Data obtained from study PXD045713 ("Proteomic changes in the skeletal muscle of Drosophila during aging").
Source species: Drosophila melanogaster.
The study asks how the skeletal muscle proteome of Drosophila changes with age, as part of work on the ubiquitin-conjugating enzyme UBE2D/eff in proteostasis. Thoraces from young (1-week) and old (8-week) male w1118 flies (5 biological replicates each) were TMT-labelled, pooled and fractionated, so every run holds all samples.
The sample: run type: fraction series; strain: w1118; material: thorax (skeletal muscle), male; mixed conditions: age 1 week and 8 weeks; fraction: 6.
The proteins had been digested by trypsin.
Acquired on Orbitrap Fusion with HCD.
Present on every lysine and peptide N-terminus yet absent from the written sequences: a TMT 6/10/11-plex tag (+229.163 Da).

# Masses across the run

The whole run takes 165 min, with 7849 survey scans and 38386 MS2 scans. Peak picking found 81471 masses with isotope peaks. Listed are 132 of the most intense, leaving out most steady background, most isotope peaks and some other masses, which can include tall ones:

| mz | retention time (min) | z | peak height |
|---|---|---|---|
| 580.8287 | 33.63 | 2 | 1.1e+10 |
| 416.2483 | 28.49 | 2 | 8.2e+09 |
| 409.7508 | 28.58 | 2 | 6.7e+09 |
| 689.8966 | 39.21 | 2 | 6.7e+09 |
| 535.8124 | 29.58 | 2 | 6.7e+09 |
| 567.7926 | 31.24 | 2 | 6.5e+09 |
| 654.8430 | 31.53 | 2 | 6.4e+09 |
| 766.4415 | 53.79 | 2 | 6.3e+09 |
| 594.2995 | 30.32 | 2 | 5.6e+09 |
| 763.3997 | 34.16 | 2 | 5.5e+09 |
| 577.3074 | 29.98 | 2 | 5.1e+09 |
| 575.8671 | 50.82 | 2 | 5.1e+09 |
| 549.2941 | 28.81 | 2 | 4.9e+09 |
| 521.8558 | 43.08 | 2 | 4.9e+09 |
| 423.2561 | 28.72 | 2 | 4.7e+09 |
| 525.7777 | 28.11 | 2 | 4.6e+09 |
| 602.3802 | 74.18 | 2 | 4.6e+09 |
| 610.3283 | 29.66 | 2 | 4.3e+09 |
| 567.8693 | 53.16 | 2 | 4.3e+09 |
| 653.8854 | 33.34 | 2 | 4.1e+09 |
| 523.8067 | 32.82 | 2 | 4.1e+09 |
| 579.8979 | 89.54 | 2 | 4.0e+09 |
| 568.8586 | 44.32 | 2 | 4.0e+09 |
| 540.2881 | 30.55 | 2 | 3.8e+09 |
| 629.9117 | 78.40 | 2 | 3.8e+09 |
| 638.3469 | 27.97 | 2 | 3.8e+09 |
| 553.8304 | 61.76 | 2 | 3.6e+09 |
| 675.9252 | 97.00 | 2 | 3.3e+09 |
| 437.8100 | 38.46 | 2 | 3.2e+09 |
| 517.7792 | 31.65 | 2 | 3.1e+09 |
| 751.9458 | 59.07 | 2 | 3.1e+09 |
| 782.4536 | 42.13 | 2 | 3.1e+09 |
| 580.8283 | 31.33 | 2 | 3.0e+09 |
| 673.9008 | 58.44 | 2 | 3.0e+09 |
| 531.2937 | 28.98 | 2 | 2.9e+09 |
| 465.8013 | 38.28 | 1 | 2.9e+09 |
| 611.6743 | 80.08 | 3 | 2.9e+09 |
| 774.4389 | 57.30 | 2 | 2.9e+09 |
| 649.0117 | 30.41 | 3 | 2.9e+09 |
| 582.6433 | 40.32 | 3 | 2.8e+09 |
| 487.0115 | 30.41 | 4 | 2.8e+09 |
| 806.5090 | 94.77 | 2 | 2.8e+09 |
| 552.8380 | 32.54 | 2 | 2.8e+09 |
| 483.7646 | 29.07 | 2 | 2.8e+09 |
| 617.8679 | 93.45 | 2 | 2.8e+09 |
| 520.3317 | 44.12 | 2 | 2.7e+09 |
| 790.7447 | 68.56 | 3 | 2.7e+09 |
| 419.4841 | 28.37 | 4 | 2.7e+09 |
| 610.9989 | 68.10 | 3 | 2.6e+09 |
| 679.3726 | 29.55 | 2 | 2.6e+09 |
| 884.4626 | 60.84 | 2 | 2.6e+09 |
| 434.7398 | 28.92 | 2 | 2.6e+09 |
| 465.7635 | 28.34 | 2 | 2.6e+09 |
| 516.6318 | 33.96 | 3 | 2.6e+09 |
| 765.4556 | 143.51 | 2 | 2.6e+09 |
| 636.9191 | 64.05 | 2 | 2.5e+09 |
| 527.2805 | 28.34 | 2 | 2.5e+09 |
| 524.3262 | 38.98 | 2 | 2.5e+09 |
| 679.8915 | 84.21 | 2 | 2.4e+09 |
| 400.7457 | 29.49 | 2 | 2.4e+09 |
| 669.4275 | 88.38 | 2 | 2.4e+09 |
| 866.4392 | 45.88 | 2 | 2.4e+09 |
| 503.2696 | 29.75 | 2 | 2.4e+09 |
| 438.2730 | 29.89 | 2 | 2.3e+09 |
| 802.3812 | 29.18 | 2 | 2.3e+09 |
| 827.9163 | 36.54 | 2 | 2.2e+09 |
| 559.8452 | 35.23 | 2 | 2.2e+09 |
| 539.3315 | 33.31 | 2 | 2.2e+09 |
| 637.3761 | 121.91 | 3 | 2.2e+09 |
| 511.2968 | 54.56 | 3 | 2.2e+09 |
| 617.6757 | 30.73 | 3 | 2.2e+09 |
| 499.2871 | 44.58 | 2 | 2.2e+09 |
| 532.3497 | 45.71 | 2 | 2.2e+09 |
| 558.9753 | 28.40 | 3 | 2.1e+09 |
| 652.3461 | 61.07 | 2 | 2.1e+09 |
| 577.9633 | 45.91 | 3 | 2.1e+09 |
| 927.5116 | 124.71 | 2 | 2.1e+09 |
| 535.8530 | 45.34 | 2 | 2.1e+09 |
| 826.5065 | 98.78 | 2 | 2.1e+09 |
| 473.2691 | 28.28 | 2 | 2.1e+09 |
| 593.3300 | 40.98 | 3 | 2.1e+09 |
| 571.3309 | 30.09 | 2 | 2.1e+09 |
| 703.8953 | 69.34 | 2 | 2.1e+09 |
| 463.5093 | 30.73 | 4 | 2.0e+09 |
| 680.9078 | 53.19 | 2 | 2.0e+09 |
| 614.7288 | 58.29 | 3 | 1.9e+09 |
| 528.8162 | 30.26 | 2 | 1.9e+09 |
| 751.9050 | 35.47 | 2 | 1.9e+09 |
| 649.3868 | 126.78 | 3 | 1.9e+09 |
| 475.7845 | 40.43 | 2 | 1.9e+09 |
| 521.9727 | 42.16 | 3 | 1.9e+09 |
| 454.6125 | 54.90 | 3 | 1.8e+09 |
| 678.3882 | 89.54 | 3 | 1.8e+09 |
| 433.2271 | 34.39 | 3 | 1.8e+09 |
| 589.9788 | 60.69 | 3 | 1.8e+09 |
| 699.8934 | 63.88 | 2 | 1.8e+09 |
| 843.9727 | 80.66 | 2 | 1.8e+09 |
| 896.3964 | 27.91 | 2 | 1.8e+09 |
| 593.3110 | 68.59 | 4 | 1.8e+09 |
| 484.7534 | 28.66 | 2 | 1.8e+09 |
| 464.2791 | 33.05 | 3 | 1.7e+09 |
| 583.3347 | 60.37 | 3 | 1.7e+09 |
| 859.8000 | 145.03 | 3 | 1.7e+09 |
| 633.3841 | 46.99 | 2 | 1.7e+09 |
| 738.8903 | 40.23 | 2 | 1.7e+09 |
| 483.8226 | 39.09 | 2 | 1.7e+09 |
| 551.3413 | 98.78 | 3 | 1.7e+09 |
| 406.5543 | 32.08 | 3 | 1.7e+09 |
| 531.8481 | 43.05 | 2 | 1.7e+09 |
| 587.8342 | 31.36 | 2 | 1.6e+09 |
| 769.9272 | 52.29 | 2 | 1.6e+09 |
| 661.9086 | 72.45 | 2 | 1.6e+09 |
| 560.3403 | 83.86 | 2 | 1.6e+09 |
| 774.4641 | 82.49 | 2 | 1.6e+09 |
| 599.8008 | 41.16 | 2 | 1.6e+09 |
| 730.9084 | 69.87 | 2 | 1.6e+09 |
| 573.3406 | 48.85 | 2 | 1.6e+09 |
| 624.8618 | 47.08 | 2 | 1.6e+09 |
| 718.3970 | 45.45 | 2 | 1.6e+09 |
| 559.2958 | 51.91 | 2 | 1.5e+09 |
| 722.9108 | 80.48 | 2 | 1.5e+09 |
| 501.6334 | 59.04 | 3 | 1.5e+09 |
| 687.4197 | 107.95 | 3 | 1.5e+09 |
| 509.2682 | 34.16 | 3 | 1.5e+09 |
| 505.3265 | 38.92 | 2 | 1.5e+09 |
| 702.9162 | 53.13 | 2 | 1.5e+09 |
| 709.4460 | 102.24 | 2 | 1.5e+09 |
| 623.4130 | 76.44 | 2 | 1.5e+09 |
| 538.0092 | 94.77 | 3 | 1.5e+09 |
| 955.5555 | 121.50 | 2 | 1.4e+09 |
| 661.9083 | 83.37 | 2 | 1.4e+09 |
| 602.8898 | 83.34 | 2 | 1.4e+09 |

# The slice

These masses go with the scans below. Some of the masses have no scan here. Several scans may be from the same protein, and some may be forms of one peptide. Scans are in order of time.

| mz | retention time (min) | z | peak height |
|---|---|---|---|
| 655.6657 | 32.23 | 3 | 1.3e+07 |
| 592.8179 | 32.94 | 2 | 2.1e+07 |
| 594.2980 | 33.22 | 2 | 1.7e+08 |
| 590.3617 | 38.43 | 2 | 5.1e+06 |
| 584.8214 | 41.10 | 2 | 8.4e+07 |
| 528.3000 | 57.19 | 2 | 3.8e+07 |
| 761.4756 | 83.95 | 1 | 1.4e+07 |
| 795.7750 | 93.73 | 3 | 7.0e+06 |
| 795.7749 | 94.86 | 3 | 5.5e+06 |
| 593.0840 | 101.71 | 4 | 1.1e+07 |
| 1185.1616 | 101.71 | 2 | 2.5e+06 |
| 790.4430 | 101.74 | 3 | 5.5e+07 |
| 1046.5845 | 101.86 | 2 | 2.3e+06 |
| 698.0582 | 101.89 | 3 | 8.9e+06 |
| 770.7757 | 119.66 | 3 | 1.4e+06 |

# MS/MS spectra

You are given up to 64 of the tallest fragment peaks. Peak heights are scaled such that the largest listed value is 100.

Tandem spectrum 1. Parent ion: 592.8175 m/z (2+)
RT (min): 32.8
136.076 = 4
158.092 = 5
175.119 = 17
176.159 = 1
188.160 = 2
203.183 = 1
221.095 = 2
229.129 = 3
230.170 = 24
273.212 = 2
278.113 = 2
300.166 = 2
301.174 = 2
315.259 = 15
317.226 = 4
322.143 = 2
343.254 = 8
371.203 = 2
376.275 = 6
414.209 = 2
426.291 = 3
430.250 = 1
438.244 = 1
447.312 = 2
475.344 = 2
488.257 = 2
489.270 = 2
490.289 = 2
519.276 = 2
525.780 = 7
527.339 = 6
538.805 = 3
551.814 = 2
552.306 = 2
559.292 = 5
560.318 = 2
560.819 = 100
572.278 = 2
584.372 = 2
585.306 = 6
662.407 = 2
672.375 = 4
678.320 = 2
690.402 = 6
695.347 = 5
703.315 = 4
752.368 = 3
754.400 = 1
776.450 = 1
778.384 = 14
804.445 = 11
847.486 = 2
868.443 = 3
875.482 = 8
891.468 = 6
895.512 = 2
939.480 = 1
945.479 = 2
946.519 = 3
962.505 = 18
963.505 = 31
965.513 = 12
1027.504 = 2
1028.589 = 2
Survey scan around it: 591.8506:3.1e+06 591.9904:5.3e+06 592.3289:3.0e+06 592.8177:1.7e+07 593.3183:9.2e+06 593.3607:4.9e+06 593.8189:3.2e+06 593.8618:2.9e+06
What each peak is:
immonium Y: 136.076
y(1)-17: 158.092
y(1): 175.119
y(2)-17: 229.129
intact tag: 230.170
y(3)-17: 300.166
a(1): 315.259
b(1): 343.254
y(4)-17: 414.209
b(2)-64: 426.291
b(2): 490.289
b(3)-64: 527.339
precursor-64(2+): 560.819
y(6)-17: 678.320
b(4)-64: 690.402
y(6): 695.347
b(4): 754.400
y(7)-64: 778.384
b(5)-64: 804.445
b(5): 868.443
b(6)-64: 875.482
b(6): 939.480
b(7)-64: 946.519
Best match: LM[+15.9949]TYNAAR [99%]

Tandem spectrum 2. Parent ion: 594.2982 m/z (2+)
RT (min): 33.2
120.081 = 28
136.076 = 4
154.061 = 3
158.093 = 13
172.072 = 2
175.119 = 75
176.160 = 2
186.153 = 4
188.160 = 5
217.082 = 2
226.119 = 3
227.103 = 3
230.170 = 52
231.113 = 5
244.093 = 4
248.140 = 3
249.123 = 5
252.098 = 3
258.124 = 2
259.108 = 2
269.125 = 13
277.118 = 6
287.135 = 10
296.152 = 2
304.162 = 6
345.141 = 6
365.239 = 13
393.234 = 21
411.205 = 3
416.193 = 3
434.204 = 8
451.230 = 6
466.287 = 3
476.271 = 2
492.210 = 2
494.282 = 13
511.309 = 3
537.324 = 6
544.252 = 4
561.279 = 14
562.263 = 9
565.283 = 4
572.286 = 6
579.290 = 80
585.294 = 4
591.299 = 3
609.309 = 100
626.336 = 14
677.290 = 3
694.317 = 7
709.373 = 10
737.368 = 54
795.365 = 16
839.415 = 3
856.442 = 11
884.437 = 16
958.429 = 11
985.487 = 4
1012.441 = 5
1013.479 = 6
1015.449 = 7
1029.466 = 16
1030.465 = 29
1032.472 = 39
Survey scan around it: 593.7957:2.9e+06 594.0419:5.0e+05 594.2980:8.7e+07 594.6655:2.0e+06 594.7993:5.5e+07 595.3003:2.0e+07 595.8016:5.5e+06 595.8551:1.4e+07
What each peak is:
immonium F: 120.081
immonium Y: 136.076
y(1)-17: 158.093
y(1): 175.119
internal-TD: 217.082
intact tag: 230.170
internal-DQ: 244.093
internal-FE-28: 249.123
internal-FE-18: 259.108
internal-FE: 277.118
y(2)-17: 287.135
y(2): 304.162
internal-TDQ: 345.141
a(1): 365.239
b(1): 393.234
y(3)-17: 434.204
y(3): 451.230
a(2): 466.287
b(2)-18: 476.271
internal-TDQF: 492.210
b(2): 494.282
y(4)-18: 561.279
y(4)-17: 562.263
y(4): 579.290
precursor-18(2+): 585.294
b(3)-18: 591.299
b(3): 609.309
y(5)-17: 677.290
y(5): 694.317
a(4): 709.373
b(4): 737.368
y(6): 795.365
a(5): 856.442
b(5): 884.437
a(6): 985.487
b(6): 1013.479
Best match: YTDQFER [99%]

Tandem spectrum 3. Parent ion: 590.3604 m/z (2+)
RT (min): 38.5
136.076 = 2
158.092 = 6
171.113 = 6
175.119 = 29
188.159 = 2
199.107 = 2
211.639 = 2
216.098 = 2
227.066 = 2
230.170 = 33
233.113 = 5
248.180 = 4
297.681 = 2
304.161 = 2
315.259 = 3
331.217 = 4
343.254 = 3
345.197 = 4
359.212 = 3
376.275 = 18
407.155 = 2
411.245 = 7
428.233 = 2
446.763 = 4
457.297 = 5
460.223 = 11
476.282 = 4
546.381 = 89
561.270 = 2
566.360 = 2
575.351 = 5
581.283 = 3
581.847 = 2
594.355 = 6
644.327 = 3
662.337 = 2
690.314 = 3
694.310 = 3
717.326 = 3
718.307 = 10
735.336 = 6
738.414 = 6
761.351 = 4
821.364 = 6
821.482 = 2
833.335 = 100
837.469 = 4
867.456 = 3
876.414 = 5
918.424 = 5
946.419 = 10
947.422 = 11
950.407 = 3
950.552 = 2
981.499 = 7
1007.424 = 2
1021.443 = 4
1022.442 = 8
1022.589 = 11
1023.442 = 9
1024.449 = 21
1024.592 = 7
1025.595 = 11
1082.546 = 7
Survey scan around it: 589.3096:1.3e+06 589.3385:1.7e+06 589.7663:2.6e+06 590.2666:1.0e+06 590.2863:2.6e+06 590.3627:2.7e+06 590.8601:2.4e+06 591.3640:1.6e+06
What each peak is:
y(1)-17: 158.092
y(1): 175.119
intact tag: 230.170
a(1): 315.259
b(1): 343.254
b(5)(2+): 411.245
b(6)(2+): 446.763
b(2): 457.297
a(3): 566.360
precursor-17(2+): 581.847
b(3): 594.355
b(5): 821.482
y(7): 837.469
Best match: LNHLNALR [80%] / something else [20%]

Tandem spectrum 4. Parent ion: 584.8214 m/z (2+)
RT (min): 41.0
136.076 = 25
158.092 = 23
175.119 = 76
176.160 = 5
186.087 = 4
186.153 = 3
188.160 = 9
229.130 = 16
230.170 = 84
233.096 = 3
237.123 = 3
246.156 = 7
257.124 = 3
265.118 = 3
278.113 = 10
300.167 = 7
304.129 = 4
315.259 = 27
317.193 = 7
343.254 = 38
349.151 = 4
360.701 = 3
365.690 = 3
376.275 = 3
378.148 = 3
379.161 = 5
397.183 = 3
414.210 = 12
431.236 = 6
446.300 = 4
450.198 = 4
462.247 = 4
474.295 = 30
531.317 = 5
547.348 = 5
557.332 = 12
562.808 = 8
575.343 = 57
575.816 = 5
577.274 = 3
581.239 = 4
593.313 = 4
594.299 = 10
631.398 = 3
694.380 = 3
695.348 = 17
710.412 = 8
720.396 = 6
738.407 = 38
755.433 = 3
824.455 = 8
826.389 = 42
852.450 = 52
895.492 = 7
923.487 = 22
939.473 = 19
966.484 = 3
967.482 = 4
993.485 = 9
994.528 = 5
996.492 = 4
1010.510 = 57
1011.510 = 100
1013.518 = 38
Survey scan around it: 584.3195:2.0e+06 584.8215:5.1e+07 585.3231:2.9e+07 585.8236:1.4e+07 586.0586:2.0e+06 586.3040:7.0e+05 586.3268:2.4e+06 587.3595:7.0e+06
Compared with scan 1, the neutral mass is about 15.99 Da lighter. The peaks in common include that scan's b(1), y(1) and y(6). Moved by the same mass: that scan's b(2) to 474.295, b(4) to 738.407, b(5) to 852.450, b(6) to 923.487.
What each peak is:
immonium Y: 136.076
y(1)-17: 158.092
y(1): 175.119
internal-NA: 186.087
y(2)-17: 229.130
intact tag: 230.170
internal-MT: 233.096
internal-TY-28: 237.123
y(2): 246.156
internal-NAA: 257.124
internal-TY: 265.118
internal-YN: 278.113
y(3)-17: 300.167
a(1): 315.259
y(3): 317.193
b(1): 343.254
internal-YNA: 349.151
internal-TYN: 379.161
y(4)-17: 414.210
y(4): 431.236
a(2): 446.300
internal-TYNA: 450.198
b(2): 474.295
a(3): 547.348
b(3)-18: 557.332
b(3): 575.343
precursor-18(2+): 575.816
y(5)-17: 577.274
y(5): 594.299
y(6): 695.348
a(4): 710.412
b(4)-18: 720.396
b(4): 738.407
a(5): 824.455
y(7): 826.389
b(5): 852.450
a(6): 895.492
b(6): 923.487
b(7): 994.528
Best match: LMTYNAAR [99%]

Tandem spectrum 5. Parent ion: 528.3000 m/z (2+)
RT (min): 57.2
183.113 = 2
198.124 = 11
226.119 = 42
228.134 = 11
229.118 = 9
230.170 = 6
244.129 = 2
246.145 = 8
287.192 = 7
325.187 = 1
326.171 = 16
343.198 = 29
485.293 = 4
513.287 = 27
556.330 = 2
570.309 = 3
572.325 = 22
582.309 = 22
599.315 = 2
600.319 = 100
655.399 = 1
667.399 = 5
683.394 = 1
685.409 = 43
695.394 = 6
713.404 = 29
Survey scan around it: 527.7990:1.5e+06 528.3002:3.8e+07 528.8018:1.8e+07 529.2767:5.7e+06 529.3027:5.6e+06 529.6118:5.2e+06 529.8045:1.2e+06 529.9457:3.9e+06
What each peak is:
internal-PQ-28: 198.124
internal-PQ: 226.119
y(2)-18: 228.134
y(2)-17: 229.118
intact tag: 230.170
y(2): 246.145
b(1): 287.192
y(3)-18: 325.187
y(3)-17: 326.171
y(3): 343.198
a(3): 485.293
b(3): 513.287
a(4): 572.325
b(4)-18: 582.309
b(4): 600.319
a(5): 685.409
b(5)-18: 695.394
b(5): 713.404
Best match: GPESIPQV [99%]

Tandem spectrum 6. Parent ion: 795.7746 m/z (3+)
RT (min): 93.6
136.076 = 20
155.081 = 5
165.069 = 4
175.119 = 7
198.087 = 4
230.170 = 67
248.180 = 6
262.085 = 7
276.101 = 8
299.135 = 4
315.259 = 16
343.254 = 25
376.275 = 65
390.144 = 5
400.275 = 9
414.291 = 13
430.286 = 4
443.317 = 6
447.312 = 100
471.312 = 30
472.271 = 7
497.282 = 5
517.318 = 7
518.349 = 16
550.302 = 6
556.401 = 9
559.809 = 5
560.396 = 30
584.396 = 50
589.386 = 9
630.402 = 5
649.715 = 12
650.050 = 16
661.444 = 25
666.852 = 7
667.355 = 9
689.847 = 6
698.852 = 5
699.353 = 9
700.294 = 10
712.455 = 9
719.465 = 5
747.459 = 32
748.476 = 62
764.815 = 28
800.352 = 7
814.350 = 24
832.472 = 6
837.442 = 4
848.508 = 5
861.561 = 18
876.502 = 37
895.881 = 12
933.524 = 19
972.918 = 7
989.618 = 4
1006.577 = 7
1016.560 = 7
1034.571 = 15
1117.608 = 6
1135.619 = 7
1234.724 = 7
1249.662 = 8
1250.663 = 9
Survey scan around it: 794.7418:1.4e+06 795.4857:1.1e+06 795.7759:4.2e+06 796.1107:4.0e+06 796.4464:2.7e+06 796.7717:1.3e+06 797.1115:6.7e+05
What each peak is:
immonium Y: 136.076
intact tag: 230.170
internal-NM[+15.9949]: 262.085
internal-M[+15.9949]Q: 276.101
a(1): 315.259
b(1): 343.254
y(1): 376.275
internal-NM[+15.9949]Q: 390.144
b(2): 400.275
y(2)-17: 430.286
a(3): 443.317
y(2): 447.312
b(3): 471.312
a(4): 556.401
y(3): 560.396
b(4): 584.396
y(4): 661.444
a(5): 719.465
b(5): 747.459
y(5): 748.476
a(6): 848.508
y(6): 861.561
b(6): 876.502
b(7): 933.524
y(7): 989.618
a(8): 1006.577
b(8)-18: 1016.560
b(8): 1034.571
b(9)-18: 1117.608
b(9): 1135.619
b(10): 1249.662
b(10) 13C: 1250.663
Best match: IGAIYEGTTNM[+15.9949]QLSTIAK [99%]

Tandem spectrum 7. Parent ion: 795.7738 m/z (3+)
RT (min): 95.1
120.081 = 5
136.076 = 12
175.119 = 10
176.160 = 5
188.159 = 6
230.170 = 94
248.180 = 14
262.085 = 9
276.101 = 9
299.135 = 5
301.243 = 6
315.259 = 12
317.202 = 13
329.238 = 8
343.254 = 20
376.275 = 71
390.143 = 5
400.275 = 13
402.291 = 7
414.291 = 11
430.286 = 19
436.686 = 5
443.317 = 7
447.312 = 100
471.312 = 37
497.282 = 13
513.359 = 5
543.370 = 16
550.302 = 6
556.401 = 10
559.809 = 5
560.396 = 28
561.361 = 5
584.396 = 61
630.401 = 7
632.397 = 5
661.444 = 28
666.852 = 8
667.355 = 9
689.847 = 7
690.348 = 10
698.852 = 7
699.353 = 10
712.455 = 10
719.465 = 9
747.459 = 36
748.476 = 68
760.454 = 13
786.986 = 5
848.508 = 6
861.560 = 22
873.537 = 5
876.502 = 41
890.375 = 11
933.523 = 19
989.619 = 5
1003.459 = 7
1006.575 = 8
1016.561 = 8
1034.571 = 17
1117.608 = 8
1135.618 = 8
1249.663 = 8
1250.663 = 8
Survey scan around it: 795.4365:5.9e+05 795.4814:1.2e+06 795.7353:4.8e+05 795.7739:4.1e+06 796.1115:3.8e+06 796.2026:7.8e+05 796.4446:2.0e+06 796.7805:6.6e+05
The same precursor as scan 6, but 2 min later. Shared peaks include that scan's b(10), y(1), y(2), y(3), y(4), y(5), y(6) and y(7).
What each peak is:
immonium Y: 136.076
intact tag: 230.170
internal-NM[+15.9949]: 262.085
internal-M[+15.9949]Q: 276.101
a(1): 315.259
b(1): 343.254
y(1): 376.275
internal-NM[+15.9949]Q: 390.143
b(2): 400.275
y(2)-17: 430.286
a(3): 443.317
y(2): 447.312
b(3): 471.312
y(3)-17: 543.370
a(4): 556.401
y(3): 560.396
b(4): 584.396
y(4): 661.444
a(5): 719.465
b(5): 747.459
y(5): 748.476
a(6): 848.508
y(6): 861.560
b(6): 876.502
b(7): 933.523
y(7): 989.619
a(8): 1006.575
b(8)-18: 1016.561
b(8): 1034.571
b(9)-18: 1117.608
b(9): 1135.618
b(10): 1249.663
b(10) 13C: 1250.663
Best match: IGAIYEGTTNM[+15.9949]QLSTIAK [99%]

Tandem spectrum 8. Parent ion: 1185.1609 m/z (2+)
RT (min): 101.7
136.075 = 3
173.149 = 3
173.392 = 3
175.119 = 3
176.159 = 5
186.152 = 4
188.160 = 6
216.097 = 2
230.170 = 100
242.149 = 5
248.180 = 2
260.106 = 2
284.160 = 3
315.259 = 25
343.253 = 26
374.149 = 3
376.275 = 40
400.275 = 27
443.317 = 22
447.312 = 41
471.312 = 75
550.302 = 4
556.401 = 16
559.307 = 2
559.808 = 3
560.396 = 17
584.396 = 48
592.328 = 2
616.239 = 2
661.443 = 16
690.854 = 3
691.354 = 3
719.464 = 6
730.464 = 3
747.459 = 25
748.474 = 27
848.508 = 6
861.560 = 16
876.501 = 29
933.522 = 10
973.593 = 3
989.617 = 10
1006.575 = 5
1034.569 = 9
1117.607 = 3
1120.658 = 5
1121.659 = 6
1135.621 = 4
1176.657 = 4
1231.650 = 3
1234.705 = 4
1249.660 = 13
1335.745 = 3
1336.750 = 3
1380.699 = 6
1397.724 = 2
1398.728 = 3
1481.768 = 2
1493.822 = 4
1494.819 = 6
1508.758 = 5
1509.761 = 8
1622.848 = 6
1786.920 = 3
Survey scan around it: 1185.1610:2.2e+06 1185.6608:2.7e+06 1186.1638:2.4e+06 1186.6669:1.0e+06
Relative to scan 7, this peptide measures about 15.99 Da lighter. Recurring here: scan 7's b(10), y(1), y(2), y(3), y(4), y(5), y(6) and y(7).
What each peak is:
immonium Y: 136.075
internal-TN: 216.097
intact tag: 230.170
internal-QL: 242.149
internal-MQ: 260.106
a(1): 315.259
b(1): 343.253
internal-NMQ: 374.149
y(1): 376.275
b(2): 400.275
a(3): 443.317
y(2): 447.312
b(3): 471.312
a(4): 556.401
y(3): 560.396
b(4): 584.396
y(4): 661.443
a(5): 719.464
y(5)-18: 730.464
b(5): 747.459
y(5): 748.474
a(6): 848.508
y(6): 861.560
b(6): 876.501
b(7): 933.522
y(7): 989.617
a(8): 1006.575
b(8): 1034.569
b(9)-18: 1117.607
y(8): 1120.658
y(8) 13C: 1121.659
b(9): 1135.621
b(10)-18: 1231.650
y(9): 1234.705
b(10): 1249.660
y(10): 1335.745
y(10) 13C: 1336.750
b(11): 1380.699
y(12): 1493.822
y(12) 13C: 1494.819
b(12): 1508.758
b(12) 13C: 1509.761
y(13): 1622.848
Best match: IGAIYEGTTNMQLSTIAK [99%]

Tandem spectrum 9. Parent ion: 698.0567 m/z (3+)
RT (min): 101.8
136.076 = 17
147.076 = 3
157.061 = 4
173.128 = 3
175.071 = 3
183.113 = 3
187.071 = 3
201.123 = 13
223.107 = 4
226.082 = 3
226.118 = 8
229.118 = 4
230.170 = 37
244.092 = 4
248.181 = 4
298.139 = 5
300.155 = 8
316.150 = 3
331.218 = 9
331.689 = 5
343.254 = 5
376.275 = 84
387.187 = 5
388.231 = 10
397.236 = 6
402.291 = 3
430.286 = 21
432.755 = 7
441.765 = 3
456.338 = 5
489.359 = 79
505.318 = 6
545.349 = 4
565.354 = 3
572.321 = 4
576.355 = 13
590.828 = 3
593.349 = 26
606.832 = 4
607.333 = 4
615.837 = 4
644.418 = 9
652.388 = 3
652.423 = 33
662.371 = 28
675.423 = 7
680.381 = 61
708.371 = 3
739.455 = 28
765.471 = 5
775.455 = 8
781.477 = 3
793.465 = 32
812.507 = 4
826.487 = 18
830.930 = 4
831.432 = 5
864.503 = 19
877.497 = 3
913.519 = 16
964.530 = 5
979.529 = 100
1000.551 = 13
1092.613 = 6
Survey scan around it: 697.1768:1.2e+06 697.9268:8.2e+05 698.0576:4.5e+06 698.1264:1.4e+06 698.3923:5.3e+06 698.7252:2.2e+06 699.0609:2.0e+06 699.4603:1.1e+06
What each peak is:
immonium Y: 136.076
internal-SS-28: 147.076
internal-SS-18: 157.061
internal-SL-28: 173.128
internal-SS: 175.071
internal-SL-18: 183.113
internal-AD: 187.071
internal-SL: 201.123
internal-DL: 229.118
intact tag: 230.170
internal-DLS-18: 298.139
internal-LAD: 300.155
internal-DLS: 316.150
b(1): 331.218
y(1): 376.275
internal-SLAD: 387.187
a(2): 402.291
b(2): 430.286
y(2): 489.359
a(3): 565.354
b(3): 593.349
a(4): 652.388
y(3): 652.423
b(4)-18: 662.371
b(4): 680.381
y(4): 739.455
a(5): 765.471
b(5)-18: 775.455
b(5): 793.465
y(5): 826.487
b(6): 864.503
y(6): 913.519
b(7): 979.529
y(7): 1000.551
b(8): 1092.613
Best match: TVYSLADLSSSSYLK [99%]

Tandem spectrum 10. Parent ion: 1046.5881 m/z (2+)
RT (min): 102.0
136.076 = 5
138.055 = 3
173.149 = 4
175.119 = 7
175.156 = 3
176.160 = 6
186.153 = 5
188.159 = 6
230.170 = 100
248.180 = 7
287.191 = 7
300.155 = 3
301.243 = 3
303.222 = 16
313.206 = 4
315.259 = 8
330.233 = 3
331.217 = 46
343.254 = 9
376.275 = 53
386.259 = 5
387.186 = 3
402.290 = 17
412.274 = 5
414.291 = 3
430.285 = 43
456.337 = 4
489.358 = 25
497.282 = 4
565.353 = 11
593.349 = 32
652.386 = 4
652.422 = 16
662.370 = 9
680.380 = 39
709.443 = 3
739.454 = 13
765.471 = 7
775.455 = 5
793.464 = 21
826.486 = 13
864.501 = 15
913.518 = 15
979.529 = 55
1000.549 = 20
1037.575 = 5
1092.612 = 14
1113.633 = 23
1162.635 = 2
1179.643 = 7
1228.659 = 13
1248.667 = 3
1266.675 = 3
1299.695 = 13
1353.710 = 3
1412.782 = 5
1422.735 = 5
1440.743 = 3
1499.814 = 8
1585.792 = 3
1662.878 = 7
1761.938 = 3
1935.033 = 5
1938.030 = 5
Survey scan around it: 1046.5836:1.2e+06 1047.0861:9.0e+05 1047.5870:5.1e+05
The same neutral mass as scan 9, in a different charge state and at about the same time. The peaks in common include scan 9's b(8), y(1), y(2), y(3), y(4), y(5), y(6) and y(7).
What each peak is:
immonium Y: 136.076
intact tag: 230.170
internal-LAD: 300.155
a(1): 303.222
b(1): 331.217
y(1): 376.275
internal-SLAD: 387.186
a(2): 402.290
b(2)-18: 412.274
b(2): 430.285
y(2): 489.358
a(3): 565.353
b(3): 593.349
a(4): 652.386
y(3): 652.422
b(4)-18: 662.370
b(4): 680.380
y(4): 739.454
a(5): 765.471
b(5)-18: 775.455
b(5): 793.464
y(5): 826.486
b(6): 864.501
y(6): 913.518
b(7): 979.529
y(7): 1000.549
precursor-18(2+): 1037.575
b(8): 1092.612
y(8): 1113.633
b(9): 1179.643
y(9): 1228.659
b(10)-18: 1248.667
b(10): 1266.675
y(10): 1299.695
b(11): 1353.710
y(11): 1412.782
b(12)-18: 1422.735
b(12): 1440.743
y(12): 1499.814
b(13)-18: 1585.792
y(13): 1662.878
y(14): 1761.938
Best match: TVYSLADLSSSSYLK [90%]

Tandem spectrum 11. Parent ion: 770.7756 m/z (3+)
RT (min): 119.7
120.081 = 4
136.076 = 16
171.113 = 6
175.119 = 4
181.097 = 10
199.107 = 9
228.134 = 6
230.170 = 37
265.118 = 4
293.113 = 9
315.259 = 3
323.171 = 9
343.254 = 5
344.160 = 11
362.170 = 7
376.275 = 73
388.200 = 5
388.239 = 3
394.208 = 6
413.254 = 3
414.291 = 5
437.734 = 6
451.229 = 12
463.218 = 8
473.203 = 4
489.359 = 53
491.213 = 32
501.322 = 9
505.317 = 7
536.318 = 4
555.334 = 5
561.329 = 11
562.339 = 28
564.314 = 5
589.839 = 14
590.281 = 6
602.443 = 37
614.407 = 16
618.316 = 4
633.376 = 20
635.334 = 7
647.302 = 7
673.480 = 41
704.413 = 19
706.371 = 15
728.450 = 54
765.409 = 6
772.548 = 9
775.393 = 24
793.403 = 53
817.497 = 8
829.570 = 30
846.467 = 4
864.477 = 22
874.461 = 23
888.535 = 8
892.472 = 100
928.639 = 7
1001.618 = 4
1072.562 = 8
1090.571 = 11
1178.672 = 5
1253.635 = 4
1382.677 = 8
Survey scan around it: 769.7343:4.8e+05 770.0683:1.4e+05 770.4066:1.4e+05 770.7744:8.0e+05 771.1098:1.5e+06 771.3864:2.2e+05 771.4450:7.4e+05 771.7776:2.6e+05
What each peak is:
immonium F: 120.081
immonium Y: 136.076
internal-VA: 171.113
internal-PT-18: 181.097
internal-PT: 199.107
internal-GVA: 228.134
intact tag: 230.170
internal-TY: 265.118
internal-YE: 293.113
internal-PTY-18: 344.160
internal-PTY: 362.170
y(1): 376.275
y(2): 489.359
internal-PTYE: 491.213
internal-PTYEV: 590.281
y(3): 602.443
b(4): 635.334
internal-PTYEVG: 647.302
y(4): 673.480
b(5): 706.371
a(6): 765.409
y(5): 772.548
b(6)-18: 775.393
b(6): 793.403
y(6): 829.570
a(7): 864.477
b(7)-18: 874.461
b(7): 892.472
y(7): 928.639
b(9)-18: 1072.562
b(9): 1090.571
b(10): 1253.635
b(11): 1382.677
Best match: FGNSASVPTYEVGVALLK [99%]

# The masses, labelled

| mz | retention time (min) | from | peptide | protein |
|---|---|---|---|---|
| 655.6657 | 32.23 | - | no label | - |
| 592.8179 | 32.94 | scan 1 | LM[+15.9949]TYNAAR | Short/branched chain specific acyl-CoA dehydrogenase, mitochondrial (Q95U46) |
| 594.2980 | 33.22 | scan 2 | YTDQFER | GEO08987p1 (Q7JVK8) |
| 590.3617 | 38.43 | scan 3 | LNHLNALR (uncertain) | Cpr72Ec, if the peptide is right |
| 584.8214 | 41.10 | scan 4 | LMTYNAAR | Short/branched chain specific acyl-CoA dehydrogenase, mitochondrial (Q95U46) |
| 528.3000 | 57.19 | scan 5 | GPESIPQV | GEO08987p1 (Q7JVK8) |
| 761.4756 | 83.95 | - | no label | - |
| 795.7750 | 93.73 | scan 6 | IGAIYEGTTNM[+15.9949]QLSTIAK | Short/branched chain specific acyl-CoA dehydrogenase, mitochondrial (Q95U46) |
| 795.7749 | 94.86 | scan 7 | IGAIYEGTTNM[+15.9949]QLSTIAK | Short/branched chain specific acyl-CoA dehydrogenase, mitochondrial (Q95U46) |
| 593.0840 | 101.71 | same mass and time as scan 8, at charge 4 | IGAIYEGTTNMQLSTIAK | Short/branched chain specific acyl-CoA dehydrogenase, mitochondrial (Q95U46) |
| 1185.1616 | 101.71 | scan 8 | IGAIYEGTTNMQLSTIAK | Short/branched chain specific acyl-CoA dehydrogenase, mitochondrial (Q95U46) |
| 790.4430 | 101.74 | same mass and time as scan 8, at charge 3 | IGAIYEGTTNMQLSTIAK | Short/branched chain specific acyl-CoA dehydrogenase, mitochondrial (Q95U46) |
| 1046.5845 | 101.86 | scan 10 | TVYSLADLSSSSYLK | Cpr72Ec |
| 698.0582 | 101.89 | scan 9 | TVYSLADLSSSSYLK | Cpr72Ec |
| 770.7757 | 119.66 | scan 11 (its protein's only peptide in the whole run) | FGNSASVPTYEVGVALLK | Pus7 (rests on one peptide) |

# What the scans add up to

- Scans 1, 4, 6, 7 and 8: 2 peptides of Short/branched chain specific acyl-CoA dehydrogenase, mitochondrial (CG3902, Q95U46). These scans cover residues 328-335 and 389-406 of its 414 residues.
- Scans 2 and 5: 2 peptides of GEO08987p1 (Dmel\CG5323, Q7JVK8). These scans cover residues 106-112 and 139-146 of its 146 residues.